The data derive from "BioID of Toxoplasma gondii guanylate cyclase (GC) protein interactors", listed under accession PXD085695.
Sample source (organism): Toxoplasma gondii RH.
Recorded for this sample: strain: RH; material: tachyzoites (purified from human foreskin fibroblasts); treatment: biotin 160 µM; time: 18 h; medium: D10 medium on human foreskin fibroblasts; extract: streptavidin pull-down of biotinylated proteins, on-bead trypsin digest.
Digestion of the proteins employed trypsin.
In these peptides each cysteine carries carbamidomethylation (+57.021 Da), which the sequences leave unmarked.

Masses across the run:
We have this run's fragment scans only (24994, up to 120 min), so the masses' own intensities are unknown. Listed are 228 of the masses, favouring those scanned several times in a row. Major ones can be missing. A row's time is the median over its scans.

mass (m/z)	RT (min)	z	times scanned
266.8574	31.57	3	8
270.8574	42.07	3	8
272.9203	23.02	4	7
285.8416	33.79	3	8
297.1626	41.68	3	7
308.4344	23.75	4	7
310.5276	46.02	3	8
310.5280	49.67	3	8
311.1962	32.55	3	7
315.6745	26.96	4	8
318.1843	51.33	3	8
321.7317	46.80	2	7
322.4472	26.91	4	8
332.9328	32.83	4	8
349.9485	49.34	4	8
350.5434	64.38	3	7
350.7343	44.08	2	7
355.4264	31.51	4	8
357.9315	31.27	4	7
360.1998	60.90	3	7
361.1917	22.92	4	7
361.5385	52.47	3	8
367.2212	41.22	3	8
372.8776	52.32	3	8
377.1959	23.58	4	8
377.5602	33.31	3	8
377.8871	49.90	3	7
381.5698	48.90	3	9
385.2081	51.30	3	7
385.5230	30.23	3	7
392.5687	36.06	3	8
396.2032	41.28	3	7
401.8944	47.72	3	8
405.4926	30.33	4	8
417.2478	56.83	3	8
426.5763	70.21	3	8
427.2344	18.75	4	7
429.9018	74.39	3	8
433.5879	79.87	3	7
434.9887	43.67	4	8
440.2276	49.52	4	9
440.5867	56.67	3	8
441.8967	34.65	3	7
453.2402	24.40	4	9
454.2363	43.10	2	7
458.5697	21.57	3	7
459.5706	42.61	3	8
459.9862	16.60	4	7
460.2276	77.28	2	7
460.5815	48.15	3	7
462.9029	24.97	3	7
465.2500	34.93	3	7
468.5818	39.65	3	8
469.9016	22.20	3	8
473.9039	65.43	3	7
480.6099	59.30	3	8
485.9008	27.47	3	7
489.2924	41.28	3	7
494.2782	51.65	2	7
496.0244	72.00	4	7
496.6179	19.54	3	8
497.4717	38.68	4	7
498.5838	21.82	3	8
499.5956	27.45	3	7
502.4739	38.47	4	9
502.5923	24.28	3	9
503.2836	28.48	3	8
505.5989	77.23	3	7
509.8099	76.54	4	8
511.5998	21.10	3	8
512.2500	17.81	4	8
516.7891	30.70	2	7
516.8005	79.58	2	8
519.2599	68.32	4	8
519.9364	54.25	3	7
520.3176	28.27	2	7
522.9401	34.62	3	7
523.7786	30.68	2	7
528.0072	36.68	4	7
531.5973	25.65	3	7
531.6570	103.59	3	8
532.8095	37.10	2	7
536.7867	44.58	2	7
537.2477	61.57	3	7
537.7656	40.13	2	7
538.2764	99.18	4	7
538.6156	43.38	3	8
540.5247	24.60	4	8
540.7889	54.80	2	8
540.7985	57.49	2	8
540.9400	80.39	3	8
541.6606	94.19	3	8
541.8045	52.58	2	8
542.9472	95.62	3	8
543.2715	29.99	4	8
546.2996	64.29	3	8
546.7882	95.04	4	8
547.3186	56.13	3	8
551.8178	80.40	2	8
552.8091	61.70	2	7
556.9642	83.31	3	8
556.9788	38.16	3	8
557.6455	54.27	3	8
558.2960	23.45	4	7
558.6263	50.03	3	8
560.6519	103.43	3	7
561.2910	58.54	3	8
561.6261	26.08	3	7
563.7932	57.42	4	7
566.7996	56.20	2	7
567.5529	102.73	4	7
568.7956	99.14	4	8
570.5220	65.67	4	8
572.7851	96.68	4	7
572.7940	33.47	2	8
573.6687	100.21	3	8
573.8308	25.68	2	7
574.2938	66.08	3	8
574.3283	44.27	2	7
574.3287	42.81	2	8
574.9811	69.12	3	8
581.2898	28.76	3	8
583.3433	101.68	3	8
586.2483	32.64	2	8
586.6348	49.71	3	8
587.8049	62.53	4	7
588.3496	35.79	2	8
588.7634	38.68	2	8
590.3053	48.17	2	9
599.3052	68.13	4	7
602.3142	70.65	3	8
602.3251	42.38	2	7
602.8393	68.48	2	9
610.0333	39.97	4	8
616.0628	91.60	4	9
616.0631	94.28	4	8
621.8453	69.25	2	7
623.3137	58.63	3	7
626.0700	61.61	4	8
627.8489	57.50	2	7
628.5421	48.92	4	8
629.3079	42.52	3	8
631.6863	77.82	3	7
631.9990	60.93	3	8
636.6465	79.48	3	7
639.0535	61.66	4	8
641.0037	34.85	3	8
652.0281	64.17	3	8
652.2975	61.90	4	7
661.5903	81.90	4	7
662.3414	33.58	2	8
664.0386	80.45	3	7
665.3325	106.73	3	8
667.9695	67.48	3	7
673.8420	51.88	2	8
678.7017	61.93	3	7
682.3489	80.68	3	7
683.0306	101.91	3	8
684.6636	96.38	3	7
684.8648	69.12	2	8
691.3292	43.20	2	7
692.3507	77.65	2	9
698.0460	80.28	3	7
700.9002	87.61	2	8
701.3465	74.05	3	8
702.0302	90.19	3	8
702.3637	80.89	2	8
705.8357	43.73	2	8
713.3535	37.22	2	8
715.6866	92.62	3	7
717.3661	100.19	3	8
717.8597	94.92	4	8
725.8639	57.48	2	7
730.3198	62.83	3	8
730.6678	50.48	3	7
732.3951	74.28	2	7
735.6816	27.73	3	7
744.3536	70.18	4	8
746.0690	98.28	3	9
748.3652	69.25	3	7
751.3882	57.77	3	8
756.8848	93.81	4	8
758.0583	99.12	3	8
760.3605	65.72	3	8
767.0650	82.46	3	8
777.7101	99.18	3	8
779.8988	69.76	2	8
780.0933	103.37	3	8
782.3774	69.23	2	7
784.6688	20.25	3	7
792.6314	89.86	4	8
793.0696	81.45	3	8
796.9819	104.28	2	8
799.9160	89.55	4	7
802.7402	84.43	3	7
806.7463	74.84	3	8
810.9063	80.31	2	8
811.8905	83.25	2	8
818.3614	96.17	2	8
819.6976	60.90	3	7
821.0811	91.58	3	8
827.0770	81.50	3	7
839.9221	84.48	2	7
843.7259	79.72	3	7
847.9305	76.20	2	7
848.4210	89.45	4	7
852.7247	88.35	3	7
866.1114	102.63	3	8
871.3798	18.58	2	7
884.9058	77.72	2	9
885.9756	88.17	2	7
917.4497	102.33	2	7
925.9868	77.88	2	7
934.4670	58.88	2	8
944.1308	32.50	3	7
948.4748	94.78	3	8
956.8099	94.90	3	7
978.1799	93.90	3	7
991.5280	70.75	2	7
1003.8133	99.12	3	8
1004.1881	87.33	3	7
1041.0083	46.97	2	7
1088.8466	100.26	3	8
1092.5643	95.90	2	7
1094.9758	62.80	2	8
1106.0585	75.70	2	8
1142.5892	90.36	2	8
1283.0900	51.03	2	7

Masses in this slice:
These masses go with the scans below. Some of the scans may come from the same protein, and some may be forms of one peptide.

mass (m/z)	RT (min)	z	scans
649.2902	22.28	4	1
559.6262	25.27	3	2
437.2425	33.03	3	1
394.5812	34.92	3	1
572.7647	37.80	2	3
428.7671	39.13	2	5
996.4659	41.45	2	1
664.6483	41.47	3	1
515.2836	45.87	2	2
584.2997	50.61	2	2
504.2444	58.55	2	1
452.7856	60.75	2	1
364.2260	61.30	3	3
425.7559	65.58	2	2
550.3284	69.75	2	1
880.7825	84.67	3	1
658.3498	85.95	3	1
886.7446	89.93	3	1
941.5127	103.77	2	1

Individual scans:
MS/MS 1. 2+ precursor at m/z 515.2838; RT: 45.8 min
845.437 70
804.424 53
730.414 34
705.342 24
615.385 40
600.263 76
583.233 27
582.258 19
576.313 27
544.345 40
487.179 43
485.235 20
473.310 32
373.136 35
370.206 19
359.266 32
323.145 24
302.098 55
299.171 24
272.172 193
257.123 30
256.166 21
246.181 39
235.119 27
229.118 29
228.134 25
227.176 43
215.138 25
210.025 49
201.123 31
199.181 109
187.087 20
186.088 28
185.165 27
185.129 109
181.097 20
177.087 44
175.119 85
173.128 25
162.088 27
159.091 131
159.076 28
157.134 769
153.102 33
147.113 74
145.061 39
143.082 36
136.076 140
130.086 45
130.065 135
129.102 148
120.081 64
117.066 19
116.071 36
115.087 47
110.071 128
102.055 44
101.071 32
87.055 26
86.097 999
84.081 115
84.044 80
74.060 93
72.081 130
Peptide call: AIDDAANLVK
Estimated confidence: high
Next best: none close
From: CCT-theta (BN1205_035610, A0A125YSE3)
Annotated peaks: immonium V 72.081, immonium K-NH3 84.081, immonium L/I 86.097, immonium N 87.055, int AA-CO 115.087, y1-H2O 129.102, y1-NH3 130.086, int AA 143.082, y1 147.113, a2 157.134, b2 185.129, int AN 186.088, int ID-CO 201.123, int NL 228.134, int ID 229.118, y2 246.181, int AAN 257.123, int ANL 299.171, int DDA 302.098, y3 359.266, int AANL 370.206, int DDAA 373.136, y4 473.310, y5 544.345, y6 615.385, y7 730.414, y8 845.437

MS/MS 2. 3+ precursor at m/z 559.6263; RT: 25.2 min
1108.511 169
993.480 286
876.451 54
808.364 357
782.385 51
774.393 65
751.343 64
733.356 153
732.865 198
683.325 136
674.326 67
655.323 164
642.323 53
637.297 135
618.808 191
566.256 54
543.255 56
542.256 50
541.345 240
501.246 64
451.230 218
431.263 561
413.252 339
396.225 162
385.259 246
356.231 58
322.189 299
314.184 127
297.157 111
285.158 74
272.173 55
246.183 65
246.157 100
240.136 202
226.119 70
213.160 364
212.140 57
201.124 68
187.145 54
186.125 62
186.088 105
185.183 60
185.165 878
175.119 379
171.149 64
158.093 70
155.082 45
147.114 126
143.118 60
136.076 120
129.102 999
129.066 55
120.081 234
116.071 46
Peptide call: IVVEKDGKGNADEFR
Estimated confidence: high
Next best: none close
From: Actin depolymerizing factor ADF (ADF, O15902)
Annotated peaks: immonium F 120.081, y1-NH3 158.093, y1 175.119, a2 185.165, int NA 186.088, int GK 186.125, b2 213.160, y3^2 226.119, y2 322.189, y3 451.230, y4 566.256, y11^2 618.808, y5 637.297, y12-H2O^2 674.326, y12^2 683.325, y13^2 732.865, y6 751.343, y14^2 782.385, y7 808.364, y9 993.480, y10 1108.511

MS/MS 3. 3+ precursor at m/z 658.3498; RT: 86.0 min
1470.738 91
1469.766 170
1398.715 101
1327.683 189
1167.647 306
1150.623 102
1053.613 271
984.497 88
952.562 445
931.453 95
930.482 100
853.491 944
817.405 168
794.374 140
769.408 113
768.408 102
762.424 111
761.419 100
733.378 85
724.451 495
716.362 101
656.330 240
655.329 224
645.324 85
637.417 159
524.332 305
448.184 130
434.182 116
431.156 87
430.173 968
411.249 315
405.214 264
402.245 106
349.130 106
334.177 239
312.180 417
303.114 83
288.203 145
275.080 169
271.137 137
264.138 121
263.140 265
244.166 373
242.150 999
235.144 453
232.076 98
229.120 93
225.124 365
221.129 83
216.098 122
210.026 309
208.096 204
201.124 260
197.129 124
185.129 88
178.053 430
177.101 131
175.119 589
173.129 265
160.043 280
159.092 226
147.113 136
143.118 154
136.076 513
Peptide call: LQYVAACNTVESLLVHR
Estimated confidence: high
Next best: none close
From: glutamate-5-semialdehyde dehydrogenase (BN1205_017830, B9PHW6)
Annotated peaks: immonium Y 136.076, int TV-CO 173.129, y1 175.119, int TV 201.124, int NT 216.098, b2-NH3 225.124, int VE 229.120, int AC 232.076, int YV-CO 235.144, b2 242.150, int YV 263.140, int CN 275.080, int AAC 303.114, y2 312.180, int YVA 334.177, b3 405.214, y3 411.249, y4 524.332, y5 637.417, y6 724.451, y7 853.491, y16^2 930.482, y8 952.562, y9 1053.613, y10-NH3 1150.623, y10 1167.647, y11 1327.683, y12 1398.715, y13 1469.766

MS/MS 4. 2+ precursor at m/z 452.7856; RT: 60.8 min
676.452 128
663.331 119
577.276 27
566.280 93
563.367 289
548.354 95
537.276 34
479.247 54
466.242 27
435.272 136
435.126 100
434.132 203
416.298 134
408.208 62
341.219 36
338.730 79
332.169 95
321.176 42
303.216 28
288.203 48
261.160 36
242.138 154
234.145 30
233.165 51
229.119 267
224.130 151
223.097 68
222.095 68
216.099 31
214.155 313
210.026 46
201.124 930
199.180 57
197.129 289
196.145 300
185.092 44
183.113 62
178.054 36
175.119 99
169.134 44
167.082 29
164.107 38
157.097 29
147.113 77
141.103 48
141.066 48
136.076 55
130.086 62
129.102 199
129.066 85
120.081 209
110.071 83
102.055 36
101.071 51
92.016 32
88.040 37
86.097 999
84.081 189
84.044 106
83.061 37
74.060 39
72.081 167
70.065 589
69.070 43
Peptide call: DLLFLRK
Estimated confidence: high
Next best: none close
From: Ribosomal protein L27, putative (BN1205_072030, A0A0F7V234)
Annotated peaks: immonium K-NH3 84.081, immonium L/I 86.097, a1 88.040, immonium F 120.081, y1-H2O 129.102, y1-NH3 130.086, y1 147.113, a2 201.124, b2 229.119, y2 303.216, y5^2 338.730, y3 416.298, y4 563.367, y5 676.452

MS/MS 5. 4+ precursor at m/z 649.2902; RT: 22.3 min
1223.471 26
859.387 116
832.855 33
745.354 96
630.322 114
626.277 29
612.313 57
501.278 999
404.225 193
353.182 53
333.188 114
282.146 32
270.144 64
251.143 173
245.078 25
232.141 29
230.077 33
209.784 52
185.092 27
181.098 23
Peptide call: APTTASVDEHTHTSNDANDEPATGR
Estimated confidence: fairly high
Next best: none close
From: Putative ubiquitin conjugating enzyme E2 (BN1205_050090, A0A125YI14)
Annotated peaks: int ND 230.077, y2 232.141, int DE 245.078, y5^2 251.143, b3 270.144, y3 333.188, b4-H2O 353.182, y4 404.225, y5 501.278, y6-H2O 612.313, y6 630.322, y7 745.354, b16^2 832.855, y8 859.387

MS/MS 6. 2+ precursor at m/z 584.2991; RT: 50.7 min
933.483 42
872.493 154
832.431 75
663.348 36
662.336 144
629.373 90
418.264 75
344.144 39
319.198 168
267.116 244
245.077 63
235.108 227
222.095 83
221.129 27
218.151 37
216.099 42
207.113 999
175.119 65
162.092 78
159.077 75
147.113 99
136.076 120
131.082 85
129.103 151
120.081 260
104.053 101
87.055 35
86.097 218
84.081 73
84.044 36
Peptide call: SFTGIDEVTAK
Estimated confidence: high
Next best: none close
From: CCT-theta (BN1205_035610, A0A125YSE3)
Annotated peaks: immonium E-H2O 84.044, immonium K-NH3 84.081, immonium L/I 86.097, immonium F 120.081, y1-H2O 129.103, int TG-CO 131.082, y1 147.113, int TG 159.077, a2 207.113, y2 218.151, b2 235.108, int DE 245.077, y3 319.198, int DEV 344.144, y4 418.264, y6 662.336, y8 832.431, y9 933.483

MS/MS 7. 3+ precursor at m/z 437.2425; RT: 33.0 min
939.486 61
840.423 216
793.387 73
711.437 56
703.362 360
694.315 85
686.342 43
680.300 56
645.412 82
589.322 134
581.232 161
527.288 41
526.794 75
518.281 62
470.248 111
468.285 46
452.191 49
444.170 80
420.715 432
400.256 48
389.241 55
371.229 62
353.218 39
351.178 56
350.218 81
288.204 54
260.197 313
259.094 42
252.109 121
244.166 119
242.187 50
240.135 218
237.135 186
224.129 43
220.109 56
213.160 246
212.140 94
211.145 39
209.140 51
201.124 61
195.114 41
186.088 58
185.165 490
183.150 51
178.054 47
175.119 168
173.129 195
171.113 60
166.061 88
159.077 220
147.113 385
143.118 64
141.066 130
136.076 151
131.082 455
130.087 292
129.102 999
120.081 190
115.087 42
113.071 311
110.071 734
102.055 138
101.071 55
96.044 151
Peptide call: GTVLVHNAEELK
Estimated confidence: high
Next best: none close
From: CCT-theta (BN1205_035610, A0A125YSE3)
Annotated peaks: immonium E 102.055, immonium H 110.071, y1-H2O 129.102, y1-NH3 130.087, a2 131.082, b2-H2O 141.066, y1 147.113, b2 159.077, int TV-CO 173.129, int VL-CO 185.165, int NA 186.088, int TV 201.124, int VH-CO 209.140, int VL 213.160, int VH 237.135, b3-H2O 240.135, y2-H2O 242.187, int HN 252.109, int EE 259.094, y2 260.197, int LVH 350.218, int VHN 351.178, b4-H2O 353.218, b4 371.229, y3 389.241, y7^2 420.715, int NAEE 444.170, int HNAE 452.191, y8^2 470.248, y4 518.281, y9^2 526.794, y5 589.322, y6-NH3 686.342, y6 703.362, y7 840.423, y8 939.486

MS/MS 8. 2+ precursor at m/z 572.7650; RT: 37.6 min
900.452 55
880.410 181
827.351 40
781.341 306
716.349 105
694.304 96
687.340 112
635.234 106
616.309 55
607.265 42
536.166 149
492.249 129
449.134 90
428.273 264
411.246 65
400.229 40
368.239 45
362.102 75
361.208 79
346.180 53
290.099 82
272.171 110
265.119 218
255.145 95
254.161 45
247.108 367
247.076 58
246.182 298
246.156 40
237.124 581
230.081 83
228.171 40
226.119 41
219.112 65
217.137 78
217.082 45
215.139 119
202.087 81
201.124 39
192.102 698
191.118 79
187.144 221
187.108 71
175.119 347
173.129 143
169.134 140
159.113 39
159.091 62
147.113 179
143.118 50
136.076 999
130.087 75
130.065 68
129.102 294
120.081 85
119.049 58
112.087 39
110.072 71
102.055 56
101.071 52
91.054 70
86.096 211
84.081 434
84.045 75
Peptide call: YTVSSDMDVK
Estimated confidence: high
Next best: none close
From: Ribosomal protein L27, putative (BN1205_072030, A0A0F7V234)
Annotated peaks: immonium K-NH3 84.081, y1-H2O 129.102, y1-NH3 130.087, immonium Y 136.076, y1 147.113, y2-H2O 228.171, a2 237.124, y2 246.182, b2-H2O 247.108, b2 265.119, int SSD 290.099, b3-H2O 346.180, y3 361.208, int DMD 362.102, int SDMD 449.134, y4 492.249, y6 694.304, y7 781.341, y8 880.410

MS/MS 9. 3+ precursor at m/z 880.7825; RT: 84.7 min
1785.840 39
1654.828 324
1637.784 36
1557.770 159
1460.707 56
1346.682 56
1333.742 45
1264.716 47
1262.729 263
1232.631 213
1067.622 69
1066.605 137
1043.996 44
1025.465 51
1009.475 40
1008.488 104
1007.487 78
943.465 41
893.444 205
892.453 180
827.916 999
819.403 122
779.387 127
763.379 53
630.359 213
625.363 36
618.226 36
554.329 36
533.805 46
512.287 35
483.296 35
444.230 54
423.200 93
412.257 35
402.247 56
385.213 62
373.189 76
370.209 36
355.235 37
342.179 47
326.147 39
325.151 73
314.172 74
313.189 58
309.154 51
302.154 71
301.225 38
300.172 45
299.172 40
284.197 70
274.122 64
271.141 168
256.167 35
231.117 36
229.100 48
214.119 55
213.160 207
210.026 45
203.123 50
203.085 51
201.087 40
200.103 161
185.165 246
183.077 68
Peptide call: LVAQAAAMVMPPNNPKDFDVENIR
Estimated confidence: high
Next best: none close
From: CCT-theta (BN1205_035610, A0A125YSE3)
Annotated peaks: a2 185.165, int AQ 200.103, int AM 203.085, int MV-CO 203.123, b2 213.160, int AAA 214.119, int MP 229.100, int MV 231.117, int AQA 271.141, int AAM 274.122, b3 284.197, int VAQ 299.172, int AMV 302.154, int PPN 309.154, int PNN 326.147, int AQAA 342.179, int VAQA 370.209, y6^2 373.189, y3-NH3 385.213, y3 402.247, b4 412.257, int PPNN 423.200, b5 483.296, b6 554.329, b7 625.363, y5 630.359, y13^2 779.387, y14-NH3^2 819.403, y14^2 827.916, y7 892.453, y15^2 893.444, y8 1007.487, y17^2 1008.488, y18^2 1043.996, y10 1232.631, y11 1346.682, y12 1460.707, y13 1557.770, y14-NH3 1637.784, y14 1654.828, y15 1785.840

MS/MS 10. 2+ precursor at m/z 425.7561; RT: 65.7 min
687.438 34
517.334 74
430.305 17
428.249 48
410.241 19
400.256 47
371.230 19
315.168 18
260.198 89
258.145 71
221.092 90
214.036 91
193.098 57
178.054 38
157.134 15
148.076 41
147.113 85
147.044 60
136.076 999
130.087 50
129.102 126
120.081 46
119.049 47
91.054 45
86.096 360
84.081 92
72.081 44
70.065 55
Peptide call: YGLSGLLK
Estimated confidence: high
Next best: none close
From: CCT-theta (BN1205_035610, A0A125YSE3)
Annotated peaks: immonium K-NH3 84.081, immonium L/I 86.096, y1-H2O 129.102, y1-NH3 130.087, immonium Y 136.076, y1 147.113, a2 193.098, b2 221.092, int GLS 258.145, y2 260.198, int GLSG 315.168, int LSGL 371.230, y4 430.305, y5 517.334, y7 687.438

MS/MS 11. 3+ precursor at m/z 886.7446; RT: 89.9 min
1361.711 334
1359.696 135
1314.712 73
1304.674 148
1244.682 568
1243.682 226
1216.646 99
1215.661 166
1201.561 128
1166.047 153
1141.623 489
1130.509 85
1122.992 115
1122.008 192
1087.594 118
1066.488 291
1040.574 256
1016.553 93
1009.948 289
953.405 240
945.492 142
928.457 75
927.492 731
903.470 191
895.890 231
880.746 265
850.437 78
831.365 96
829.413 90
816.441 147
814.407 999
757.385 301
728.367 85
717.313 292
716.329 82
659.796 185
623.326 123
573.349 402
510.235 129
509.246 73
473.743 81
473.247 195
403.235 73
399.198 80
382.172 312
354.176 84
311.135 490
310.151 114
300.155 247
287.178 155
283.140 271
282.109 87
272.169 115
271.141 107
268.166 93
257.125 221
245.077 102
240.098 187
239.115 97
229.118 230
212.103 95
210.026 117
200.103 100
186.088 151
Peptide call: QGAAAQLLDELDDEEDEAGDERLR
Estimated confidence: high
Next best: none close
From: HEAT repeat-containing protein (BN1205_024070, B9PGR6)
Annotated peaks: b2 186.088, int AQ 200.103, int LD 229.118, b3-H2O 239.115, b3-NH3 240.098, int DE 245.077, b3 257.125, int AAQ 271.141, y4^2 287.178, b4-H2O 310.151, b4-NH3 311.135, b5-NH3 382.172, b5 399.198, y8^2 473.247, b6-H2O 509.246, b6-NH3 510.235, y4 573.349, b7-NH3 623.326, y11^2 659.796, y12^2 717.313, y6-NH3 728.367, y7 816.441, y14^2 831.365, b9-H2O 850.437, parent-H2O^3 880.746, y15^2 895.890, y8-NH3 928.457, y8 945.492, y16^2 953.405, y17^2 1009.948, y18^2 1066.488, y19-NH3^2 1122.008, y19^2 1130.509, y20^2 1166.047, y21^2 1201.561
Further peaks fit a co-eluting peptide: DSPLGYTILGPEENIR, charge 2, m/z 887.46; its peaks: y6 757.385, y7 814.407, y8 927.492, y9 1040.574, y10 1141.623, y12 1361.711

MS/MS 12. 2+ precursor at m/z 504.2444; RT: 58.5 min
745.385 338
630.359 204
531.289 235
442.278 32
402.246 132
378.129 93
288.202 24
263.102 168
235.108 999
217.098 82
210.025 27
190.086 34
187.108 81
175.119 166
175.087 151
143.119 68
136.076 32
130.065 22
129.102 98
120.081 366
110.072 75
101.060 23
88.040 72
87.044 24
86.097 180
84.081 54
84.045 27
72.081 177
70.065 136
Peptide call: DFDVENIR
Estimated confidence: high
Next best: none close
From: CCT-theta (BN1205_035610, A0A125YSE3)
Annotated peaks: immonium V 72.081, immonium E-H2O 84.045, immonium L/I 86.097, a1 88.040, immonium F 120.081, y1 175.119, a2 235.108, b2 263.102, y2 288.202, b3 378.129, y3 402.246, y4 531.289, y5 630.359, y6 745.385

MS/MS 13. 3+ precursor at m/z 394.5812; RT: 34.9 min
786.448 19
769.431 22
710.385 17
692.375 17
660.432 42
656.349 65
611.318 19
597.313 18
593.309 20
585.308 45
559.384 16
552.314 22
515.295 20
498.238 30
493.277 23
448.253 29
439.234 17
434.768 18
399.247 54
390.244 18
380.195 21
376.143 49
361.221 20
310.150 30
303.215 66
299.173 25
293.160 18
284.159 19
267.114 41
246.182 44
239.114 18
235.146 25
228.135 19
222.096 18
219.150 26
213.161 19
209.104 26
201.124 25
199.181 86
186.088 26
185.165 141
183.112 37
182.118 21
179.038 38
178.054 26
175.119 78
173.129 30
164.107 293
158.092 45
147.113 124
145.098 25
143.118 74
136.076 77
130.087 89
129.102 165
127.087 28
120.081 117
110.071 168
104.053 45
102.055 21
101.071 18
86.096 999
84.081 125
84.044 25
Peptide call: IVTAHTSLIVK
Estimated confidence: high
Next best: none close
From: CCT-theta (BN1205_035610, A0A125YSE3)
Annotated peaks: immonium K-NH3 84.081, immonium L/I 86.096, immonium H 110.071, y1-H2O 129.102, y1-NH3 130.087, y1 147.113, int VT-CO 173.129, int VT-H2O 183.112, a2 185.165, int VT 201.124, int AH 209.104, b2 213.161, int HT 239.114, y2 246.182, int TAH 310.150, y7-H2O^2 390.244, y7^2 399.247, y8^2 434.768, int HTSL 439.234, y5 559.384, y6 660.432, b7-H2O 692.375, b7 710.385

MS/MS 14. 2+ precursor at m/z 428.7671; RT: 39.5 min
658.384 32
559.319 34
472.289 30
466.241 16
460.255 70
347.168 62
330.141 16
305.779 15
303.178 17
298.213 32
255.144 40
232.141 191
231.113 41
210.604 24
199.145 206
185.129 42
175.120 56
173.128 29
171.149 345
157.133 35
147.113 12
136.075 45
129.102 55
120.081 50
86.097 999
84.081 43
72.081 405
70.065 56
Peptide call: VVVVLN(+0.98)GR
Estimated confidence: high
Next best: none close
From: Ribosomal protein L27, putative (BN1205_072030, A0A0F7V234)
Annotated peaks: immonium V 72.081, immonium L/I 86.097, a2 171.149, y1 175.120, b2 199.145, y2 232.141, b3 298.213, y3-NH3 330.141, y3 347.168, y4 460.255, y5 559.319, y6 658.384

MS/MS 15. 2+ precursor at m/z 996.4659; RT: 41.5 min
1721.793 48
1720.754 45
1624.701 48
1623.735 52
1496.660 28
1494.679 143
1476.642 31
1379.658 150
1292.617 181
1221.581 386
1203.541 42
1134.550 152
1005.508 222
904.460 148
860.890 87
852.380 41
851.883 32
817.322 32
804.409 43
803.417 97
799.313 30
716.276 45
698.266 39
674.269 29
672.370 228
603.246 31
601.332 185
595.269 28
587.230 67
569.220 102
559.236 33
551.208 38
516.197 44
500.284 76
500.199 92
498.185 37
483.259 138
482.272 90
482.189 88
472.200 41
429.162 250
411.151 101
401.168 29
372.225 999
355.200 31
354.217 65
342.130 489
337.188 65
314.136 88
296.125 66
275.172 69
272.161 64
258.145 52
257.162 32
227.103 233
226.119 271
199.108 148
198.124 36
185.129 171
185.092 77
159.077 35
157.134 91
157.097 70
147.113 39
Peptide call: LASPEDSASETTMATQPQK
Estimated confidence: high
Next best: none close
From: GAP45 (BN1205_064420, A0A0F7V9A2)
Annotated peaks: y1 147.113, int SP-CO 157.097, a2 157.134, int AS 159.077, int SP 185.092, b2 185.129, int QP-CO 198.124, int PE-CO 199.108, int QP 226.119, int PE 227.103, y2-H2O 257.162, y2-NH3 258.145, b3 272.161, y2 275.172, int SPE-H2O 296.125, int SPE 314.136, int PED 342.130, y3-H2O 354.217, y3-NH3 355.200, y3 372.225, int SPED 429.162, y4-H2O 482.272, y4-NH3 483.259, int PEDSA 500.199, y4 500.284, int PEDSAS 587.230, b6-H2O 595.269, y5 601.332, y6 672.370, y7 803.417, y16-H2O^2 851.883, y16-NH3^2 852.380, y16^2 860.890, y8 904.460, y9 1005.508, y10 1134.550, y11 1221.581, y12 1292.617, y13 1379.658, y14 1494.679, y15 1623.735

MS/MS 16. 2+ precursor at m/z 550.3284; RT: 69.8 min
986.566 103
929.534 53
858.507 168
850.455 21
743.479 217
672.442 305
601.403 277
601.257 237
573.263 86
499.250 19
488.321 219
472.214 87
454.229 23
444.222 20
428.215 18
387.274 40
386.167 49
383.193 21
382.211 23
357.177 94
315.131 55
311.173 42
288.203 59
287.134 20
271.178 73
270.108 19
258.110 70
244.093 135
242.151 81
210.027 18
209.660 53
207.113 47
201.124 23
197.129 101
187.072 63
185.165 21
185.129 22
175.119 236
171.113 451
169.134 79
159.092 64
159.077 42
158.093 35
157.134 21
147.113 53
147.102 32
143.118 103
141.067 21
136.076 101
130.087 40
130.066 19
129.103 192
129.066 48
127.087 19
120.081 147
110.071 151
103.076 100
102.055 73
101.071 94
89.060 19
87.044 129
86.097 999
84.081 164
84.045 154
Peptide call: LGADAALTVLR
Estimated confidence: high
Next best: none close
From: CCT-theta (BN1205_035610, A0A125YSE3)
Annotated peaks: immonium L/I 86.097, int GA-CO 101.071, int GA 129.066, a2 143.118, int AL-CO 157.134, y1-NH3 158.093, int AD-CO 159.077, b2 171.113, y1 175.119, int AL 185.129, int AD 187.072, int TV 201.124, b3 242.151, int GAD 244.093, int ADA 258.110, y2-NH3 271.178, y2 288.203, int GADA 315.131, b4 357.177, y3 387.274, b5 428.215, y4 488.321, b6 499.250, y5 601.403, y6 672.442, y7 743.479, y8 858.507, y10 986.566

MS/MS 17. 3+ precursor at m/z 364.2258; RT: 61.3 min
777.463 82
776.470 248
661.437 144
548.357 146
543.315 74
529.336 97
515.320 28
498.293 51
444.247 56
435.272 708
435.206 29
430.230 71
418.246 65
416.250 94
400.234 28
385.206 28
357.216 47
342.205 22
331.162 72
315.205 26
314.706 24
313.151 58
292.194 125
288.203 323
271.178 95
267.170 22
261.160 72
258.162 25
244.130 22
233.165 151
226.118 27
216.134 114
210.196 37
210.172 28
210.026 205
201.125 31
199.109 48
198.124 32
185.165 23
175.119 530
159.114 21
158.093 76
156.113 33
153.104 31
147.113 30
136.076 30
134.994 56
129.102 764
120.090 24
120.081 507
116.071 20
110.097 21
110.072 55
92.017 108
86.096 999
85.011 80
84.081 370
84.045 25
Peptide call: VSKDLLFLR
Estimated confidence: high
Next best: none close
From: Ribosomal protein L27, putative (BN1205_072030, A0A0F7V234)
Annotated peaks: immonium K-NH3 84.081, immonium L/I 86.096, immonium F 120.081, y1-NH3 158.093, a2 159.114, y1 175.119, int SK-H2O 198.124, int SK 216.134, int LF-CO 233.165, int KD 244.130, int LF 261.160, y2-NH3 271.178, y2 288.203, int SKD-H2O 313.151, b3 315.205, int SKD 331.162, int DLL 342.205, int KDL 357.216, y3-NH3 418.246, b4 430.230, y3 435.272, int SKDL 444.247, a5 515.320, b5 543.315, y4 548.357, y5 661.437, y6 776.470

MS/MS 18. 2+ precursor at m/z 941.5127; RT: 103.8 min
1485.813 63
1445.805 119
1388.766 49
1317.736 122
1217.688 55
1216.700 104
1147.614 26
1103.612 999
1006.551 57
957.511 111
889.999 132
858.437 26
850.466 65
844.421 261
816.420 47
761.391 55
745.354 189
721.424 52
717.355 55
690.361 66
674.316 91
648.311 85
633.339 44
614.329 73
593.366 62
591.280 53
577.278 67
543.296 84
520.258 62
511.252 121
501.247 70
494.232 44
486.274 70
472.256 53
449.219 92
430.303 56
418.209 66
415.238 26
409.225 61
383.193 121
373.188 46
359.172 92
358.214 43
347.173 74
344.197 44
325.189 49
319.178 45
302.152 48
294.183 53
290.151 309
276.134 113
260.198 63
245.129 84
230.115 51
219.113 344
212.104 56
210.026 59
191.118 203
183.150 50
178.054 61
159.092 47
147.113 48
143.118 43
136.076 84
Peptide call: FAAFGATLPGVEQYAVLK
Estimated confidence: high
Next best: none close
From: CCT-theta (BN1205_035610, A0A125YSE3)
Annotated peaks: immonium Y 136.076, y1 147.113, a2 191.118, int GAT-H2O 212.104, b2 219.113, int GAT 230.115, y2 260.198, int AFG 276.134, b3 290.151, int AAFG 347.173, int PGVE 383.193, y4 430.303, int PGVEQ 511.252, y10-H2O^2 543.296, y5 593.366, b7-H2O 648.311, int PGVEQY 674.316, y6 721.424, b8-H2O 761.391, y7 850.466, y9 1006.551, y10 1103.612, y11 1216.700, y12 1317.736, y13 1388.766, y14 1445.805

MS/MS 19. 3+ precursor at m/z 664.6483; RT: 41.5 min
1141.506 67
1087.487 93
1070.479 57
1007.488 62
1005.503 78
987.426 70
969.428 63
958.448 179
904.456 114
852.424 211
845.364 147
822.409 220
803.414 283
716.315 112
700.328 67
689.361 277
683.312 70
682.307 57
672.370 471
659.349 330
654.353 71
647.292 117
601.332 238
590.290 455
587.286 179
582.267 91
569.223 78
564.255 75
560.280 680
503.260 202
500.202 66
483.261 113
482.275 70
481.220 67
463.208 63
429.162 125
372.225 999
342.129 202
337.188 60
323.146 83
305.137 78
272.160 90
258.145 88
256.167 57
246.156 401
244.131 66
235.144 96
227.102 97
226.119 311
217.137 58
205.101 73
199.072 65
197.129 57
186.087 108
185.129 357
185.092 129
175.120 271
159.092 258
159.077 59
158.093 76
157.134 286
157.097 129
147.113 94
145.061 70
Same neutral mass as scan 15, at another charge and at about the same time. The peaks in common include that scan's b3, y1, y3, y5, y6, y7, y8 and y9.
Peptide call: LASPEDSASETTMATQPQK
Estimated confidence: high
Next best: none close
From: GAP45 (BN1205_064420, A0A0F7V9A2)
Annotated peaks: y1 147.113, a2 157.134, b2 185.129, y2-NH3 258.145, b3 272.160, int PED 342.129, y3 372.225, int SPED 429.162, y4-H2O 482.275, y4-NH3 483.261, int PEDSA 500.202, y9^2 503.260, y5 601.332, y6-H2O 654.353, y6 672.370, b7-H2O 682.307, b7 700.328, y7 803.414, y8 904.456, b10-H2O 969.428, b10 987.426, y9 1005.503, b11-H2O 1070.479

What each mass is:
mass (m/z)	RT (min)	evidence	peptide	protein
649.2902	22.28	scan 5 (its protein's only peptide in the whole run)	APTTASVDEHTHTSNDANDEPATGR	Putative ubiquitin conjugating enzyme E2 (A0A125YI14) (rests on one peptide)
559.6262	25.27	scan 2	IVVEKDGKGNADEFR	ADF
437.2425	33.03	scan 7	GTVLVHNAEELK	CCT-theta (A0A125YSE3)
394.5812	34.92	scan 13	IVTAHTSLIVK	CCT-theta (A0A125YSE3)
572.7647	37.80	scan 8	YTVSSDMDVK	Ribosomal protein L27, putative (A0A0F7V234)
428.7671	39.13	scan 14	VVVVLN(+0.98)GR	Ribosomal protein L27, putative (A0A0F7V234)
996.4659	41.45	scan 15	LASPEDSASETTMATQPQK	GAP45 (A0A0F7V9A2)
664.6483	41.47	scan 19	LASPEDSASETTMATQPQK	GAP45 (A0A0F7V9A2)
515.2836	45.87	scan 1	AIDDAANLVK	CCT-theta (A0A125YSE3)
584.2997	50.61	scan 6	SFTGIDEVTAK	CCT-theta (A0A125YSE3)
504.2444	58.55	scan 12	DFDVENIR	CCT-theta (A0A125YSE3)
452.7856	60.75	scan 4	DLLFLRK	Ribosomal protein L27, putative (A0A0F7V234)
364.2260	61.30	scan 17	VSKDLLFLR	Ribosomal protein L27, putative (A0A0F7V234)
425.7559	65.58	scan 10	YGLSGLLK	CCT-theta (A0A125YSE3)
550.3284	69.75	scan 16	LGADAALTVLR	CCT-theta (A0A125YSE3)
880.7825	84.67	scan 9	LVAQAAAMVMPPNNPKDFDVENIR	CCT-theta (A0A125YSE3)
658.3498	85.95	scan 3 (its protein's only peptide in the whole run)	LQYVAACNTVESLLVHR	glutamate-5-semialdehyde dehydrogenase (B9PHW6) (rests on one peptide)
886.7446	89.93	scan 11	QGAAAQLLDELDDEEDEAGDERLR	HEAT repeat-containing protein (B9PGR6)
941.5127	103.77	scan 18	FAAFGATLPGVEQYAVLK	CCT-theta (A0A125YSE3)

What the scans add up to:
- Scans 1, 6, 7, 9, 10, 12, 13, 16 and 18: 9 peptides of CCT-theta (BN1205_035610, A0A125YSE3). These scans cover residues 6-13, 18-28, 61-71, 179-202, 254-265, 389-398, 421-438 and 522-532 of its 556 residues.
- Scans 4, 8, 14 and 17: 4 peptides of Ribosomal protein L27, putative (BN1205_072030, A0A0F7V234). These scans cover residues 10-17, 84-93 and 133-142 of its 146 residues.